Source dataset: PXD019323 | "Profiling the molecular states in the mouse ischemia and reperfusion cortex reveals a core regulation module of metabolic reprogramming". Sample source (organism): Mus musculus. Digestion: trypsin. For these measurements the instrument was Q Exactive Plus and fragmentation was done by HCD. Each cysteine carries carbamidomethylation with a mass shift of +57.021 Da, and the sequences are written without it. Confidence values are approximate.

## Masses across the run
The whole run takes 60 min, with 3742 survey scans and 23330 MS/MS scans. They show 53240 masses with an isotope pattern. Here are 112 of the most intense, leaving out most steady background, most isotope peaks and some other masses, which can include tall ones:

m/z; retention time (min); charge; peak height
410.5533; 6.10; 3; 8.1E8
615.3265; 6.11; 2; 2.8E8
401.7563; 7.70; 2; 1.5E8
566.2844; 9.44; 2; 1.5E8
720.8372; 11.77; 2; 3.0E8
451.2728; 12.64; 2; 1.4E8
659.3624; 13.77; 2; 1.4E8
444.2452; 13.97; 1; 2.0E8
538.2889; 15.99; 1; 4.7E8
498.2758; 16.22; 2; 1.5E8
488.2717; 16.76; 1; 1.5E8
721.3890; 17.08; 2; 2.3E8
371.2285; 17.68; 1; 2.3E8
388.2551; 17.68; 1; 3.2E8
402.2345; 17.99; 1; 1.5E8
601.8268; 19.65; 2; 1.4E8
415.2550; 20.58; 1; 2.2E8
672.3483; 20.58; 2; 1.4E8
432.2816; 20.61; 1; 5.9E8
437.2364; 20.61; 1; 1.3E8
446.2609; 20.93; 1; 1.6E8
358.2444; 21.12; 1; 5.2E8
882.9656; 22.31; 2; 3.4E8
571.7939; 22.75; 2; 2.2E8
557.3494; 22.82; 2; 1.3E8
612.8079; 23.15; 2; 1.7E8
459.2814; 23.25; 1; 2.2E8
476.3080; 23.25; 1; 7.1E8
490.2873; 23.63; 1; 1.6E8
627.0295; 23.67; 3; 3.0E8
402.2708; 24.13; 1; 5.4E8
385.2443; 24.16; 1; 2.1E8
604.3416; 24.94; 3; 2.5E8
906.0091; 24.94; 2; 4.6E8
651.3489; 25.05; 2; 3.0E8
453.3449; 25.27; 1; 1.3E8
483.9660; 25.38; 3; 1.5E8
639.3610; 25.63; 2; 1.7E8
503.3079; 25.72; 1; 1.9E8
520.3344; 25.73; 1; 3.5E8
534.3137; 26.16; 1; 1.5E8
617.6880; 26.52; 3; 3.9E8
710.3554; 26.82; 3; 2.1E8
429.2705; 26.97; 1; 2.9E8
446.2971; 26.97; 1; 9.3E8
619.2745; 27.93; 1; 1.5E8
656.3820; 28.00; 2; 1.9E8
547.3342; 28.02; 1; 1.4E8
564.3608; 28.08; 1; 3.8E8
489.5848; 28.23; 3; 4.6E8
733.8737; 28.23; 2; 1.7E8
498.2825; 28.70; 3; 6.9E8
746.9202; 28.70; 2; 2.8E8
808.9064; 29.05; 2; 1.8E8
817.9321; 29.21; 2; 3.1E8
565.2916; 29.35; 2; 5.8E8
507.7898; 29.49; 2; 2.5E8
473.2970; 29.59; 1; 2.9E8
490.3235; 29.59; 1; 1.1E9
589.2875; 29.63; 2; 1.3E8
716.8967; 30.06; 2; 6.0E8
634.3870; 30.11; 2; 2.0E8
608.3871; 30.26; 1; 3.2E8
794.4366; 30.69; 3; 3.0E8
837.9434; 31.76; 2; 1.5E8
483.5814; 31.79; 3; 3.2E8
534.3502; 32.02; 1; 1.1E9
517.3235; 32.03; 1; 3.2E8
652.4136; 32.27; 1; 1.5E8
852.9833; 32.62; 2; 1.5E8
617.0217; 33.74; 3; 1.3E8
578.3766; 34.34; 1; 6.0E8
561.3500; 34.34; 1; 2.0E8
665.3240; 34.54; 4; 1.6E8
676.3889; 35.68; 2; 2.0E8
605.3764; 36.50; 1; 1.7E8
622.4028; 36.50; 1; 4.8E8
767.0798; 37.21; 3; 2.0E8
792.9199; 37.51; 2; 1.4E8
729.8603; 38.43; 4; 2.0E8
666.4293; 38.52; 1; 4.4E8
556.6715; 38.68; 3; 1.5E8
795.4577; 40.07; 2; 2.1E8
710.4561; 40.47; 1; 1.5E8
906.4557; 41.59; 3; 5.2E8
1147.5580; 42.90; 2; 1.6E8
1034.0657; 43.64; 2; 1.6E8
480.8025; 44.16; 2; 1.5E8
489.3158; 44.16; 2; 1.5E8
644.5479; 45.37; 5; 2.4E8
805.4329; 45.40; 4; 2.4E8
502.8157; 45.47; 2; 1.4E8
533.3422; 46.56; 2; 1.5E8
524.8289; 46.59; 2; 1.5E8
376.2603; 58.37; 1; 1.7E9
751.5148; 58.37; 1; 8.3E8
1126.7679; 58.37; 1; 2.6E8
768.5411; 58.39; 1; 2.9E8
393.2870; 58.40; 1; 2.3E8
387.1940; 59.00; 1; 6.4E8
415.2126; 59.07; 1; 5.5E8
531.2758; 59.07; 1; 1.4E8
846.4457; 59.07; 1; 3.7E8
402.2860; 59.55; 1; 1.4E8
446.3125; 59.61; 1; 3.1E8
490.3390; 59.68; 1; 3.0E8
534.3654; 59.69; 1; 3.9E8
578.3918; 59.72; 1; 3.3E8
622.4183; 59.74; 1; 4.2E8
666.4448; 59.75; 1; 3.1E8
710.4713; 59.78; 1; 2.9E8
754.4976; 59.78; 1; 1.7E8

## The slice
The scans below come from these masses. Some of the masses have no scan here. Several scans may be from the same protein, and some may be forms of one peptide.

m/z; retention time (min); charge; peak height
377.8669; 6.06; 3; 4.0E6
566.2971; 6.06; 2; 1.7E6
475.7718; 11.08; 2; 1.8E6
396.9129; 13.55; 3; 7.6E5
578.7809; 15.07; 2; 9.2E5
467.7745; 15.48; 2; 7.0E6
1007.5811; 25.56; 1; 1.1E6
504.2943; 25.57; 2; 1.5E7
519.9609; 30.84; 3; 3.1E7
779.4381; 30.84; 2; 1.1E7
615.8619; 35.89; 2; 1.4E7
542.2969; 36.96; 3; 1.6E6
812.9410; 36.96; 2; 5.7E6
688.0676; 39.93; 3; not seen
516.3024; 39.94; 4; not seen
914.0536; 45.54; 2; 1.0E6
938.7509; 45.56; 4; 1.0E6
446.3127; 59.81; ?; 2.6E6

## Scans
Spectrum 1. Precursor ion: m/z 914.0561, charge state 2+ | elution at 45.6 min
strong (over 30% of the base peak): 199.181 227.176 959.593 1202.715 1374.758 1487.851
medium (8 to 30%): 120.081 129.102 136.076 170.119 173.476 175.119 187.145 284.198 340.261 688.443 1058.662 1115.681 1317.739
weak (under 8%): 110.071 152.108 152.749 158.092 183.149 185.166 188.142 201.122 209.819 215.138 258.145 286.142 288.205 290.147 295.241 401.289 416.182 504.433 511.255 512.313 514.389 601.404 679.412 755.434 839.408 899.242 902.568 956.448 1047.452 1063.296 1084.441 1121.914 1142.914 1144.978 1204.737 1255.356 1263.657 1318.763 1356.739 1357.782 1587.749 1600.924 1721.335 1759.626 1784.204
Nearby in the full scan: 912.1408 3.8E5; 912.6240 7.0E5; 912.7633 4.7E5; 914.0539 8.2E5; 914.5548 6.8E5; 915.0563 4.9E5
Matches:
#1 LLIIGDSGVGK[hydroxyisobutyryl]SSLLLR - 90%
Protein: Ras-related protein Rab-35 (Rab35, Q6PHN9)
Assigned peaks:
175.12,y1
288.21,y2
401.29,y3
601.40,y5
688.44,y6
902.57,y7
959.59,y8
1058.66,y9
1115.68,y10
1202.72,y11
1317.74,y12
1374.76,y13
1487.85,y14
1600.92,y15
227.18,b2
340.26,b3
158.09,y1-NH3
1356.74,y13-H2O
199.18,a2
201.12,int. SL
284.20,int. IIG
286.14,int. IGD

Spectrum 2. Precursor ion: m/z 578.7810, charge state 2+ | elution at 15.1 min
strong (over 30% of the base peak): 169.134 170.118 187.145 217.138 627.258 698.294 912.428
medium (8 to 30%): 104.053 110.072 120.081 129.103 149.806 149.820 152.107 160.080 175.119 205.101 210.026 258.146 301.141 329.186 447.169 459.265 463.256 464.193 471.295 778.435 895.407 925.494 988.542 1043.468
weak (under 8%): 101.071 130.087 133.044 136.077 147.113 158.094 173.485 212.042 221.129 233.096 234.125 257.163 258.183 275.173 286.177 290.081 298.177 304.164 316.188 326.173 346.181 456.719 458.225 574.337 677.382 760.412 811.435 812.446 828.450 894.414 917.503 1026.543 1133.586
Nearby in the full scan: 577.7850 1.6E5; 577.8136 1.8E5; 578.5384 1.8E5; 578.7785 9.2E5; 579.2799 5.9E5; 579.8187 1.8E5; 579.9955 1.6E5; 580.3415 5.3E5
Matches:
#1 LMK[hydroxyisobutyryl]AYCER - 90%
Protein: Small ubiquitin-related modifier 3 (Sumo3, Q9Z172) (or a close relative)
Assigned peaks:
175.12,y1
304.16,y2
464.19,y3
627.26,y4
698.29,y5
912.43,y6
456.72,y6^2+
1043.47,y7
459.27,b3
158.09,y1-NH3
447.17,y3-NH3
894.41,y6-H2O
895.41,y6-NH3
217.14,a2
258.18,int. K[hydroxyisobutyryl]A-CO
286.18,int. K[hydroxyisobutyryl]A
290.08,int. CE
346.18,int. MK[hydroxyisobutyryl]
104.05,immonium M
133.04,immonium C(cam)
136.08,immonium Y

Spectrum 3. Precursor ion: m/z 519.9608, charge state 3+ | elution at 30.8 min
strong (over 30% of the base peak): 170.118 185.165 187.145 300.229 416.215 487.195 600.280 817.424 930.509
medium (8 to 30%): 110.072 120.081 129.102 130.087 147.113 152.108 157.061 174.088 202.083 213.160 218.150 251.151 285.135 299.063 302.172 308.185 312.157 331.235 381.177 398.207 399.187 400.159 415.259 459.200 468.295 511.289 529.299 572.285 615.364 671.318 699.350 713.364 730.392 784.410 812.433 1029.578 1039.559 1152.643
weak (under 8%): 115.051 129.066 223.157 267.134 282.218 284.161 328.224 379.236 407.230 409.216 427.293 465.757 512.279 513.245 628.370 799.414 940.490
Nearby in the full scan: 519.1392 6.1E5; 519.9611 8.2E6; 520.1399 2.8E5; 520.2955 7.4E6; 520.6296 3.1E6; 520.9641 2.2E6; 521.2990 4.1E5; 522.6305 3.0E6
Matches:
#1 NSK[hydroxyisobutyryl]IVISDFHLAK - 90%
Protein: CaM kinase-like vesicle-associated protein (Camkv, Q3UHL1)
Assigned peaks:
147.11,y1
218.15,y2
331.24,y3
468.30,y4
615.36,y5
308.19,y5^2+
730.39,y6
817.42,y7
409.22,y7^2+
930.51,y8
465.76,y8^2+
1029.58,y9
202.08,b2
416.22,b3
529.30,b4
628.37,b5
129.10,y1-H2O
130.09,y1-NH3
713.36,y6-NH3
799.41,y7-H2O
398.21,b3-H2O
399.19,b3-NH3
511.29,b4-H2O
512.28,b4-NH3
174.09,a2
185.17,int. IV-CO
213.16,int. IV
223.16,int. HL-CO
251.15,int. HL
284.16,int. SK[hydroxyisobutyryl]-H2O
285.14,int. FH
300.23,int. K[hydroxyisobutyryl]I-CO
302.17,int. SK[hydroxyisobutyryl]
328.22,int. K[hydroxyisobutyryl]I
415.26,int. SK[hydroxyisobutyryl]I
427.29,int. K[hydroxyisobutyryl]IV
487.20,int. SDFH
513.25,int. DFHL
110.07,immonium H
120.08,immonium F

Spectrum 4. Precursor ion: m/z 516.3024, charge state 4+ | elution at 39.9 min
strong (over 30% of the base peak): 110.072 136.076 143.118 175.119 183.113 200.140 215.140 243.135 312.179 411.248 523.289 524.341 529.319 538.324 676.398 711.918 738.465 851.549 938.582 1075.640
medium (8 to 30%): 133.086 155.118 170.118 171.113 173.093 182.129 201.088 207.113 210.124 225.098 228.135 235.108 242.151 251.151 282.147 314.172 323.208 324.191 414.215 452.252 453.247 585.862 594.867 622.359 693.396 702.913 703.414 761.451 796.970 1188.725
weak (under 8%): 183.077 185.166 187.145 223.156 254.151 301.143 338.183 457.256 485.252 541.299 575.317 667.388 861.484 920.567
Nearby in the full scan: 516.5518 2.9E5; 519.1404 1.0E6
Matches:
#1 QVLEAVAYLHSLK[hydroxyisobutyryl]IVHR - 90%
Protein: CaM kinase-like vesicle-associated protein (Camkv, Q3UHL1)
Assigned peaks:
175.12,y1
312.18,y2
411.25,y3
738.47,y5
851.55,y6
938.58,y7
1075.64,y8
538.32,y8^2+
1188.73,y9
594.87,y9^2+
676.40,y10^2+
711.92,y11^2+
761.45,y12^2+
796.97,y13^2+
861.48,y14^2+
228.14,b2
541.30,b5
920.57,y7-H2O
529.32,y8-H2O^2+
585.86,y9-H2O^2+
667.39,y10-H2O^2+
702.91,y11-H2O^2+
210.12,b2-H2O
323.21,b3-H2O
324.19,b3-NH3
452.25,b4-H2O
523.29,b5-H2O
622.36,b6-H2O
693.40,b7-H2O
200.14,a2
143.12,int. AV-CO
171.11,int. AV
173.09,int. EA-CO
183.08,int. EA-H2O
201.09,int. EA
207.11,int. AY-CO
215.14,int. LE-CO
223.16,int. LH-CO
225.10,int. HS
235.11,int. AY
242.15,int. AVA
243.14,int. LE
251.15,int. LH
314.17,int. LEA
338.18,int. LHS
414.22,int. YLH
485.25,int. AYLH
110.07,immonium H
136.08,immonium Y
703.41,y11-H2O^2+ isotope

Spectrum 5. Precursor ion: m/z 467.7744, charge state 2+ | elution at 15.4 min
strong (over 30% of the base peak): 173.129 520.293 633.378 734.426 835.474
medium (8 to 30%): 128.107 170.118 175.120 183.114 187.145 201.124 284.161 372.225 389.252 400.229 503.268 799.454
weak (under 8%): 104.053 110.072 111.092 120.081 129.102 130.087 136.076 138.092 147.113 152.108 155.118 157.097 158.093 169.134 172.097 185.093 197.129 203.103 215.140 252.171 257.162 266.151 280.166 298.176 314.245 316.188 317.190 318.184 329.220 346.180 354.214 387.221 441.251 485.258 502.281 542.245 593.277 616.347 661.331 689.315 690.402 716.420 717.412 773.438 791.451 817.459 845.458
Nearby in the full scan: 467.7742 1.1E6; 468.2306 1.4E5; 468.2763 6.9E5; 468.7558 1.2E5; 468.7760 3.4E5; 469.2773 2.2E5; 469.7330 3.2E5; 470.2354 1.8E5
Matches:
#1 VTTLMK[hydroxyisobutyryl]R - 90%
Protein: CaM kinase-like vesicle-associated protein (Camkv, Q3UHL1)
Assigned peaks:
175.12,y1
389.25,y2
520.29,y3
633.38,y4
317.19,y4^2+
734.43,y5
835.47,y6
201.12,b2
158.09,y1-NH3
372.23,y2-NH3
502.28,y3-H2O
503.27,y3-NH3
616.35,y4-NH3
716.42,y5-H2O
817.46,y6-H2O
183.11,b2-H2O
284.16,b3-H2O
173.13,a2
185.09,int. TT-H2O
187.15,int. TL-CO
197.13,int. TL-H2O
203.10,int. TT
215.14,int. TL
298.18,int. TTL-H2O
316.19,int. TTL
318.18,int. MK[hydroxyisobutyryl]-CO
346.18,int. MK[hydroxyisobutyryl]
104.05,immonium M

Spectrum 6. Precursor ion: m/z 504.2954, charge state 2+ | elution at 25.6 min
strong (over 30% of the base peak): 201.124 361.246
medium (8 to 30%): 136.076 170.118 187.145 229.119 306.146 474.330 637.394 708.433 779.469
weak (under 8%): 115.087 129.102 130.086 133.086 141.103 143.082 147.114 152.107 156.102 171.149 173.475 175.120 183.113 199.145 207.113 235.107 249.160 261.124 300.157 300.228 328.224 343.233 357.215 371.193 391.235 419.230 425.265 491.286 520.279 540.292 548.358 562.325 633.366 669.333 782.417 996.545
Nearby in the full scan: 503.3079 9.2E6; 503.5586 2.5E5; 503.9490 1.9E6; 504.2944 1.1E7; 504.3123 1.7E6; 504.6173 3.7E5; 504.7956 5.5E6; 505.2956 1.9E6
Matches:
#1 DIAAYIK[hydroxyisobutyryl]K - 90%
Protein: Dynein light chain 2, cytoplasmic (Dynll2, Q9D0M5)
Assigned peaks:
147.11,y1
361.25,y2
474.33,y3
637.39,y4
708.43,y5
779.47,y6
229.12,b2
300.16,b3
371.19,b4
129.10,y1-H2O
130.09,y1-NH3
343.23,y2-H2O
201.12,a2
115.09,int. AA-CO
143.08,int. AA
207.11,int. AY-CO
235.11,int. AY
300.23,int. IK[hydroxyisobutyryl]-CO
306.15,int. AAY
328.22,int. IK[hydroxyisobutyryl]
419.23,int. IAAY
491.29,int. YIK[hydroxyisobutyryl]
562.33,int. AYIK[hydroxyisobutyryl]
136.08,immonium Y

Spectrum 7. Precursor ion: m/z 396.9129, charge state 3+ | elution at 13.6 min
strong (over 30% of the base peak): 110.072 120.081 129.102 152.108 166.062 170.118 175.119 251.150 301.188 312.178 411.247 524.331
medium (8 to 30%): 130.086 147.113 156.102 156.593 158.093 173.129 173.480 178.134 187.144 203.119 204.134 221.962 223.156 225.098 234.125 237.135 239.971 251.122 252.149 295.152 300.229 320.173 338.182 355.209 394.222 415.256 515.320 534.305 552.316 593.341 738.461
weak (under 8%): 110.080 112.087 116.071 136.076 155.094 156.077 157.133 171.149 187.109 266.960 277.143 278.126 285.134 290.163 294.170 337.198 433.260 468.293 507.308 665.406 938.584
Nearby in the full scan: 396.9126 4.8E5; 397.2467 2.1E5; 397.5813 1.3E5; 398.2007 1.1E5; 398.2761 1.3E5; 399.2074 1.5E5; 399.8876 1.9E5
Against scan 4, the neutral mass is about 873.46 Da lighter. Recurring here: that scan's y1, y2, y3, y5 and y7.
Matches:
#1 LHSLK[hydroxyisobutyryl]IVHR - 90%
Protein: CaM kinase-like vesicle-associated protein (Camkv, Q3UHL1)
Assigned peaks:
175.12,y1
312.18,y2
156.59,y2^2+
411.25,y3
524.33,y4
738.46,y5
938.58,y7
251.15,b2
338.18,b3
158.09,y1-NH3
294.17,y2-H2O
295.15,y2-NH3
394.22,y3-NH3
507.31,y4-NH3
320.17,b3-H2O
433.26,b4-H2O
223.16,a2
225.10,int. HS
237.14,int. VH
415.26,int. SLK[hydroxyisobutyryl]
552.32,int. HSLK[hydroxyisobutyryl]
110.07,immonium H
112.09,immonium R-NH3

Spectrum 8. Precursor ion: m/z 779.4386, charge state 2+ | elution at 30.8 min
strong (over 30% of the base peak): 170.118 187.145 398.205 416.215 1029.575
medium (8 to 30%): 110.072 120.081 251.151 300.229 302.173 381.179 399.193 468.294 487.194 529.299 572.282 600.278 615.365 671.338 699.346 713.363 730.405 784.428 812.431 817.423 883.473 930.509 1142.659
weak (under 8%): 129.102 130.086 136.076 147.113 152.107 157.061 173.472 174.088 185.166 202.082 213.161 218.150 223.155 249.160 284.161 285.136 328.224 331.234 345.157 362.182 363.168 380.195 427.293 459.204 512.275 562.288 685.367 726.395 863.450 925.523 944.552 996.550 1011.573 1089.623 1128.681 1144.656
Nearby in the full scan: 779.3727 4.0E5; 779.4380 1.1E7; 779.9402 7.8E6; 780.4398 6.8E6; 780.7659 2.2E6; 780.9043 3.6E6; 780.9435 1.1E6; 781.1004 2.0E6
Same neutral mass as scan 3, at another charge and at about the same time. Shared peaks include that scan's y1, y2, y3, y4, y5, y7, y8 and y9.
Matches:
#1 NSK[hydroxyisobutyryl]IVISDFHLAK - 90%
Protein: CaM kinase-like vesicle-associated protein (Camkv, Q3UHL1)
Assigned peaks:
147.11,y1
218.15,y2
331.23,y3
468.29,y4
615.37,y5
817.42,y7
930.51,y8
1029.58,y9
1142.66,y10
202.08,b2
416.22,b3
529.30,b4
129.10,y1-H2O
130.09,y1-NH3
713.36,y6-NH3
1011.57,y9-H2O
398.21,b3-H2O
399.19,b3-NH3
512.28,b4-NH3
174.09,a2
185.17,int. IV-CO
213.16,int. IV
223.16,int. HL-CO
251.15,int. HL
284.16,int. SK[hydroxyisobutyryl]-H2O
285.14,int. FH
300.23,int. K[hydroxyisobutyryl]I-CO
302.17,int. SK[hydroxyisobutyryl]
328.22,int. K[hydroxyisobutyryl]I
427.29,int. K[hydroxyisobutyryl]IV
487.19,int. SDFH
110.07,immonium H
120.08,immonium F

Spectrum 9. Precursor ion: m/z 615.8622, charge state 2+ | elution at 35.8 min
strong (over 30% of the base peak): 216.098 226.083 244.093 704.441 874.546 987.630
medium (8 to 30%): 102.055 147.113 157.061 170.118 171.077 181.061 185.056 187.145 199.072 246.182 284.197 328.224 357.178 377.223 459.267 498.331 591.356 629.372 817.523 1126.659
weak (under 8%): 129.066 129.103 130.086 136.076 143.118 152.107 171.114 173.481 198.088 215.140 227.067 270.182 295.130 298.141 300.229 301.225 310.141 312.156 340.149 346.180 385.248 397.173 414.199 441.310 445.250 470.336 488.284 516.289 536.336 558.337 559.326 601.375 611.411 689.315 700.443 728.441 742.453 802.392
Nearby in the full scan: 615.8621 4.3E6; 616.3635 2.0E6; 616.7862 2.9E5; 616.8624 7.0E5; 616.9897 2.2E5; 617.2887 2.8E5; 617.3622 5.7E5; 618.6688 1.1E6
Matches:
#1 NEIGILK[hydroxyisobutyryl]MVK - 90%
Protein: CaM kinase-like vesicle-associated protein (Camkv, Q3UHL1)
Assigned peaks:
147.11,y1
246.18,y2
377.22,y3
591.36,y4
704.44,y5
817.52,y6
874.55,y7
987.63,y8
244.09,b2
357.18,b3
414.20,b4
129.10,y1-H2O
130.09,y1-NH3
226.08,b2-H2O
227.07,b2-NH3
340.15,b3-NH3
397.17,b4-NH3
216.10,a2
143.12,int. IG-CO
171.11,int. IG
284.20,int. IGI
300.23,int. LK[hydroxyisobutyryl]-CO
328.22,int. LK[hydroxyisobutyryl]
346.18,int. K[hydroxyisobutyryl]M
441.31,int. ILK[hydroxyisobutyryl]
445.25,int. K[hydroxyisobutyryl]MV
459.27,int. LK[hydroxyisobutyryl]M
498.33,int. GILK[hydroxyisobutyryl]
558.34,int. LK[hydroxyisobutyryl]MV
102.06,immonium E

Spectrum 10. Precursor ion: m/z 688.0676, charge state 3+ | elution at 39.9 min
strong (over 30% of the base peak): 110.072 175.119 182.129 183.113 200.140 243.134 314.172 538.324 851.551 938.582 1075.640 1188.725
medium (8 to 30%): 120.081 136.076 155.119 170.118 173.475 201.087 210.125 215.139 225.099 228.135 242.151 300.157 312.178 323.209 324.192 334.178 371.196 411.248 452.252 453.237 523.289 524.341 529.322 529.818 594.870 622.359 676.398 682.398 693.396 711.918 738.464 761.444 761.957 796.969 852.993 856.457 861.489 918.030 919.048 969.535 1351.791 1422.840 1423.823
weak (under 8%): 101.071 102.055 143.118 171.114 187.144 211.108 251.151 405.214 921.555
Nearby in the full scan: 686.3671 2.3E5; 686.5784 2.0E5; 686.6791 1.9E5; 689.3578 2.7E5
Same neutral mass as scan 4, in a different charge state and at about the same time. The peaks in common include scan 4's y8^2+, y9, y9^2+, y10^2+, y11^2+, y12^2+, y13^2+ and y14^2+.
Matches:
#1 QVLEAVAYLHSLK[hydroxyisobutyryl]IVHR - 90%
Protein: CaM kinase-like vesicle-associated protein (Camkv, Q3UHL1)
Assigned peaks:
175.12,y1
312.18,y2
411.25,y3
738.46,y5
851.55,y6
938.58,y7
1075.64,y8
538.32,y8^2+
1188.73,y9
594.87,y9^2+
1351.79,y10
676.40,y10^2+
711.92,y11^2+
761.44,y12^2+
796.97,y13^2+
861.49,y14^2+
918.03,y15^2+
228.14,b2
921.56,y7-NH3
529.32,y8-H2O^2+
210.13,b2-H2O
211.11,b2-NH3
323.21,b3-H2O
324.19,b3-NH3
452.25,b4-H2O
453.24,b4-NH3
523.29,b5-H2O
622.36,b6-H2O
693.40,b7-H2O
856.46,b8-H2O
969.54,b9-H2O
101.07,a1
200.14,a2
682.40,parent-NH3^3+
143.12,int. AV-CO
171.11,int. AV
201.09,int. EA
215.14,int. LE-CO
225.10,int. HS
242.15,int. AVA
243.13,int. LE
251.15,int. LH
300.16,int. EAV
314.17,int. LEA
334.18,int. VAY
371.20,int. EAVA
405.21,int. AVAY
102.06,immonium E
110.07,immonium H
136.08,immonium Y

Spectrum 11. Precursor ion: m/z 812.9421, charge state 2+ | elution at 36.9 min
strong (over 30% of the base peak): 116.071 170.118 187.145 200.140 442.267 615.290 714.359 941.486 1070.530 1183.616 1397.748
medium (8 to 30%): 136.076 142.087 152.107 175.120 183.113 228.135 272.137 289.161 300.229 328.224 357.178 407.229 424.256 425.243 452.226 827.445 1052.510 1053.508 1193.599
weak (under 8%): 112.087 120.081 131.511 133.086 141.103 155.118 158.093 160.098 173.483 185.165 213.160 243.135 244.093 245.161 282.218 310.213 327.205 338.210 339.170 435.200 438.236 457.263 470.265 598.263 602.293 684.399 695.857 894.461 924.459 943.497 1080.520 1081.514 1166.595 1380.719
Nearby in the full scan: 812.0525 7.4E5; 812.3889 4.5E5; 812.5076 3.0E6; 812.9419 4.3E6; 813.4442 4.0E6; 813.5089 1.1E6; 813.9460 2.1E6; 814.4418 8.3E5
Matches:
#1 NLK[hydroxyisobutyryl]LENLVYYNR - 90%
Protein: CaM kinase-like vesicle-associated protein (Camkv, Q3UHL1)
Assigned peaks:
175.12,y1
289.16,y2
452.23,y3
615.29,y4
714.36,y5
827.45,y6
941.49,y7
1070.53,y8
1183.62,y9
1397.75,y10
228.14,b2
442.27,b3
684.40,b5
158.09,y1-NH3
272.14,y2-NH3
435.20,y3-NH3
598.26,y4-NH3
924.46,y7-NH3
1052.51,y8-H2O
1053.51,y8-NH3
1166.60,y9-NH3
1380.72,y10-NH3
424.26,b3-H2O
425.24,b3-NH3
200.14,a2
185.17,int. LV-CO
213.16,int. LV
243.14,int. LE
244.09,int. EN
300.23,int. LK[hydroxyisobutyryl]-CO
327.21,int. NLV
328.22,int. LK[hydroxyisobutyryl]
339.17,int. LEN-H2O
357.18,int. LEN
470.27,int. LENL
112.09,immonium R-NH3
136.08,immonium Y

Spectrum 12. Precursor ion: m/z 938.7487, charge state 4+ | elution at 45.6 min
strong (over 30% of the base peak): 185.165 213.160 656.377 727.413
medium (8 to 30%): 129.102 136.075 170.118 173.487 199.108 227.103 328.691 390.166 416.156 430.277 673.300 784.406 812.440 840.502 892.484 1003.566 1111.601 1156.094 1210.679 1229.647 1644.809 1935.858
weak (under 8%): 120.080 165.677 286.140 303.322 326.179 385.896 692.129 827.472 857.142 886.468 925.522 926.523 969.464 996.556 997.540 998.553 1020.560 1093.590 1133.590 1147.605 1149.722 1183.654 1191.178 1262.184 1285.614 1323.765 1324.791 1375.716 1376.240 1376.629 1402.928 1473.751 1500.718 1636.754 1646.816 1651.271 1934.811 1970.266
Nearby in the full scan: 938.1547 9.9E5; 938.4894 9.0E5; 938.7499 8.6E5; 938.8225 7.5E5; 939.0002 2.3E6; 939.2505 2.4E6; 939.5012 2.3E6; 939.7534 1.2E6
Matches:
#1 IVISDFHLAK[hydroxyisobutyryl]LEN[Deamidated]GLIKEPCGTPEYLAPEVVGR - 40%
#2 another sequence or form - 60%
Protein: CaM kinase-like vesicle-associated protein (Camkv, Q3UHL1), if the peptide is right
Assigned peaks:
430.28,y4
656.38,y6
328.69,y6^2+
727.41,y7
840.50,y8
1003.57,y9
1229.65,y11
1644.81,y15
213.16,b2
812.44,b7
925.52,b8
996.56,b9
1210.68,b10
1323.77,b11
784.41,b13^2+
1262.18,b22^2+
185.17,a2
199.11,int. TP
227.10,int. EP
286.14,int. N[Deamidated]GL
390.17,int. PEY
120.08,immonium F
136.08,immonium Y
926.52,b8 isotope

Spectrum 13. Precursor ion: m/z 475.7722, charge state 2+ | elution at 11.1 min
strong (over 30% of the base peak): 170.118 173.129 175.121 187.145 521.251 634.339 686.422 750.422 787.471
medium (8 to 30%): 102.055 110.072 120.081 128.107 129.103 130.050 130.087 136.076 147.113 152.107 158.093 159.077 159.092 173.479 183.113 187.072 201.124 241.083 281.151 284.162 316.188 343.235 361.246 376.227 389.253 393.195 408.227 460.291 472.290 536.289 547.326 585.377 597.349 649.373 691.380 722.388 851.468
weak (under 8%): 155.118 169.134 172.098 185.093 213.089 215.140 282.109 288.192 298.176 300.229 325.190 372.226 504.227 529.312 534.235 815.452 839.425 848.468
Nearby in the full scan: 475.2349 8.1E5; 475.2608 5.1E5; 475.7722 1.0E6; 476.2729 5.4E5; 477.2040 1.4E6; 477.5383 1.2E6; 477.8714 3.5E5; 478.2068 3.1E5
Compared with scan 5, the neutral mass is about 16.00 Da heavier. Shared peaks include that scan's b2, y1 and y2. Shifted by that mass, divided by the ion's charge: scan 5's y3 to 536.29, y4 to 649.37, y4^2+ to 325.19, y5 to 750.42, y6 to 851.47.
Matches:
#1 VTTLM[Oxidation]K[hydroxyisobutyryl]R - 90%
Protein: CaM kinase-like vesicle-associated protein (Camkv, Q3UHL1)
Assigned peaks:
175.12,y1
389.25,y2
536.29,y3
649.37,y4
325.19,y4^2+
750.42,y5
851.47,y6
201.12,b2
158.09,y1-NH3
372.23,y2-NH3
472.29,y3-CH4SO
585.38,y4-CH4SO
686.42,y5-CH4SO
787.47,y6-CH4SO
183.11,b2-H2O
284.16,b3-H2O
173.13,a2
298.18,int. TTL-H2O
316.19,int. TTL

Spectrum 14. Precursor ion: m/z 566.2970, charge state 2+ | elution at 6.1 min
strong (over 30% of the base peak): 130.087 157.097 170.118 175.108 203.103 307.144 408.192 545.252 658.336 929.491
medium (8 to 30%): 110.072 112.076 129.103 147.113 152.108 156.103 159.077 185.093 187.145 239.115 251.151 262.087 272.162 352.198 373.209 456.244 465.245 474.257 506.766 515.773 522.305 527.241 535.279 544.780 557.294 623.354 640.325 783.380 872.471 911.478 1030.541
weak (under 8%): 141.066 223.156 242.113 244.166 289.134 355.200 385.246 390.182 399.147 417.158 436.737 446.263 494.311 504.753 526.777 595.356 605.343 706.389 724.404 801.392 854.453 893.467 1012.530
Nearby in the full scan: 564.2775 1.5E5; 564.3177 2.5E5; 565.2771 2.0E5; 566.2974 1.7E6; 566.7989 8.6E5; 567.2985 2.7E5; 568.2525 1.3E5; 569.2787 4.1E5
Matches:
#1 TTGK[hydroxyisobutyryl]LHTCK - 90%
Protein: CaM kinase-like vesicle-associated protein (Camkv, Q3UHL1)
Assigned peaks:
147.11,y1
307.14,y2
408.19,y3
545.25,y4
658.34,y5
872.47,y6
436.74,y6^2+
929.49,y7
465.25,y7^2+
1030.54,y8
515.77,y8^2+
203.10,b2
474.26,b4
724.40,b6
129.10,y1-H2O
130.09,y1-NH3
289.13,y2-H2O
390.18,y3-H2O
527.24,y4-H2O
640.33,y5-H2O
854.45,y6-H2O
911.48,y7-H2O
1012.53,y8-H2O
506.77,y8-H2O^2+
185.09,b2-H2O
242.11,b3-H2O
456.24,b4-H2O
706.39,b6-H2O
175.11,a2
446.26,a4
557.29,parent-H2O^2+
141.07,int. TG-H2O
159.08,int. TG
223.16,int. LH-CO
239.12,int. HT
244.17,int. GK[hydroxyisobutyryl]-CO
251.15,int. LH
262.09,int. TC
272.16,int. GK[hydroxyisobutyryl]
352.20,int. LHT
355.20,int. TGK[hydroxyisobutyryl]-H2O
373.21,int. TGK[hydroxyisobutyryl]
385.25,int. GK[hydroxyisobutyryl]L
399.15,int. HTC
522.31,int. GK[hydroxyisobutyryl]LH
110.07,immonium H

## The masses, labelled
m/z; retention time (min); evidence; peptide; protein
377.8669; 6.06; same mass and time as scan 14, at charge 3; TTGK[hydroxyisobutyryl]LHTCK; Camkv
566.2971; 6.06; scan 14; TTGK[hydroxyisobutyryl]LHTCK; Camkv
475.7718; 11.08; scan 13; VTTLM[Oxidation]K[hydroxyisobutyryl]R; Camkv
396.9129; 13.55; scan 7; LHSLK[hydroxyisobutyryl]IVHR; Camkv
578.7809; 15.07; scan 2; LMK[hydroxyisobutyryl]AYCER; Sumo3 (or a close relative)
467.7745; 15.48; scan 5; VTTLMK[hydroxyisobutyryl]R; Camkv
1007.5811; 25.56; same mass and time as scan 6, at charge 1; DIAAYIK[hydroxyisobutyryl]K; Dynll2
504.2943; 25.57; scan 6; DIAAYIK[hydroxyisobutyryl]K; Dynll2
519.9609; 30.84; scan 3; NSK[hydroxyisobutyryl]IVISDFHLAK; Camkv
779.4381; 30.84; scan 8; NSK[hydroxyisobutyryl]IVISDFHLAK; Camkv
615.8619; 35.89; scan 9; NEIGILK[hydroxyisobutyryl]MVK; Camkv
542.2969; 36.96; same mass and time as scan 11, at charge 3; NLK[hydroxyisobutyryl]LENLVYYNR; Camkv
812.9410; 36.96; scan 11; NLK[hydroxyisobutyryl]LENLVYYNR; Camkv
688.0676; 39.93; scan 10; QVLEAVAYLHSLK[hydroxyisobutyryl]IVHR; Camkv
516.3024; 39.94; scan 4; QVLEAVAYLHSLK[hydroxyisobutyryl]IVHR; Camkv
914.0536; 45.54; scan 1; LLIIGDSGVGK[hydroxyisobutyryl]SSLLLR; Rab35
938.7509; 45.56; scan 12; IVISDFHLAK[hydroxyisobutyryl]LEN[Deamidated]GLIKEPCGTPEYLAPEVVGR (only a guess); Camkv, if the peptide is right
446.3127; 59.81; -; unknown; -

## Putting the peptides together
- Scans 3, 4, 5, 7, 8, 9, 10, 11, 13 and 14: 7 peptides of CaM kinase-like vesicle-associated protein (Camkv, Q3UHL1). These scans cover residues 45-53, 69-78, 128-156, 159-171 and 319-325 of its 512 residues. Scan 12 may belong here too.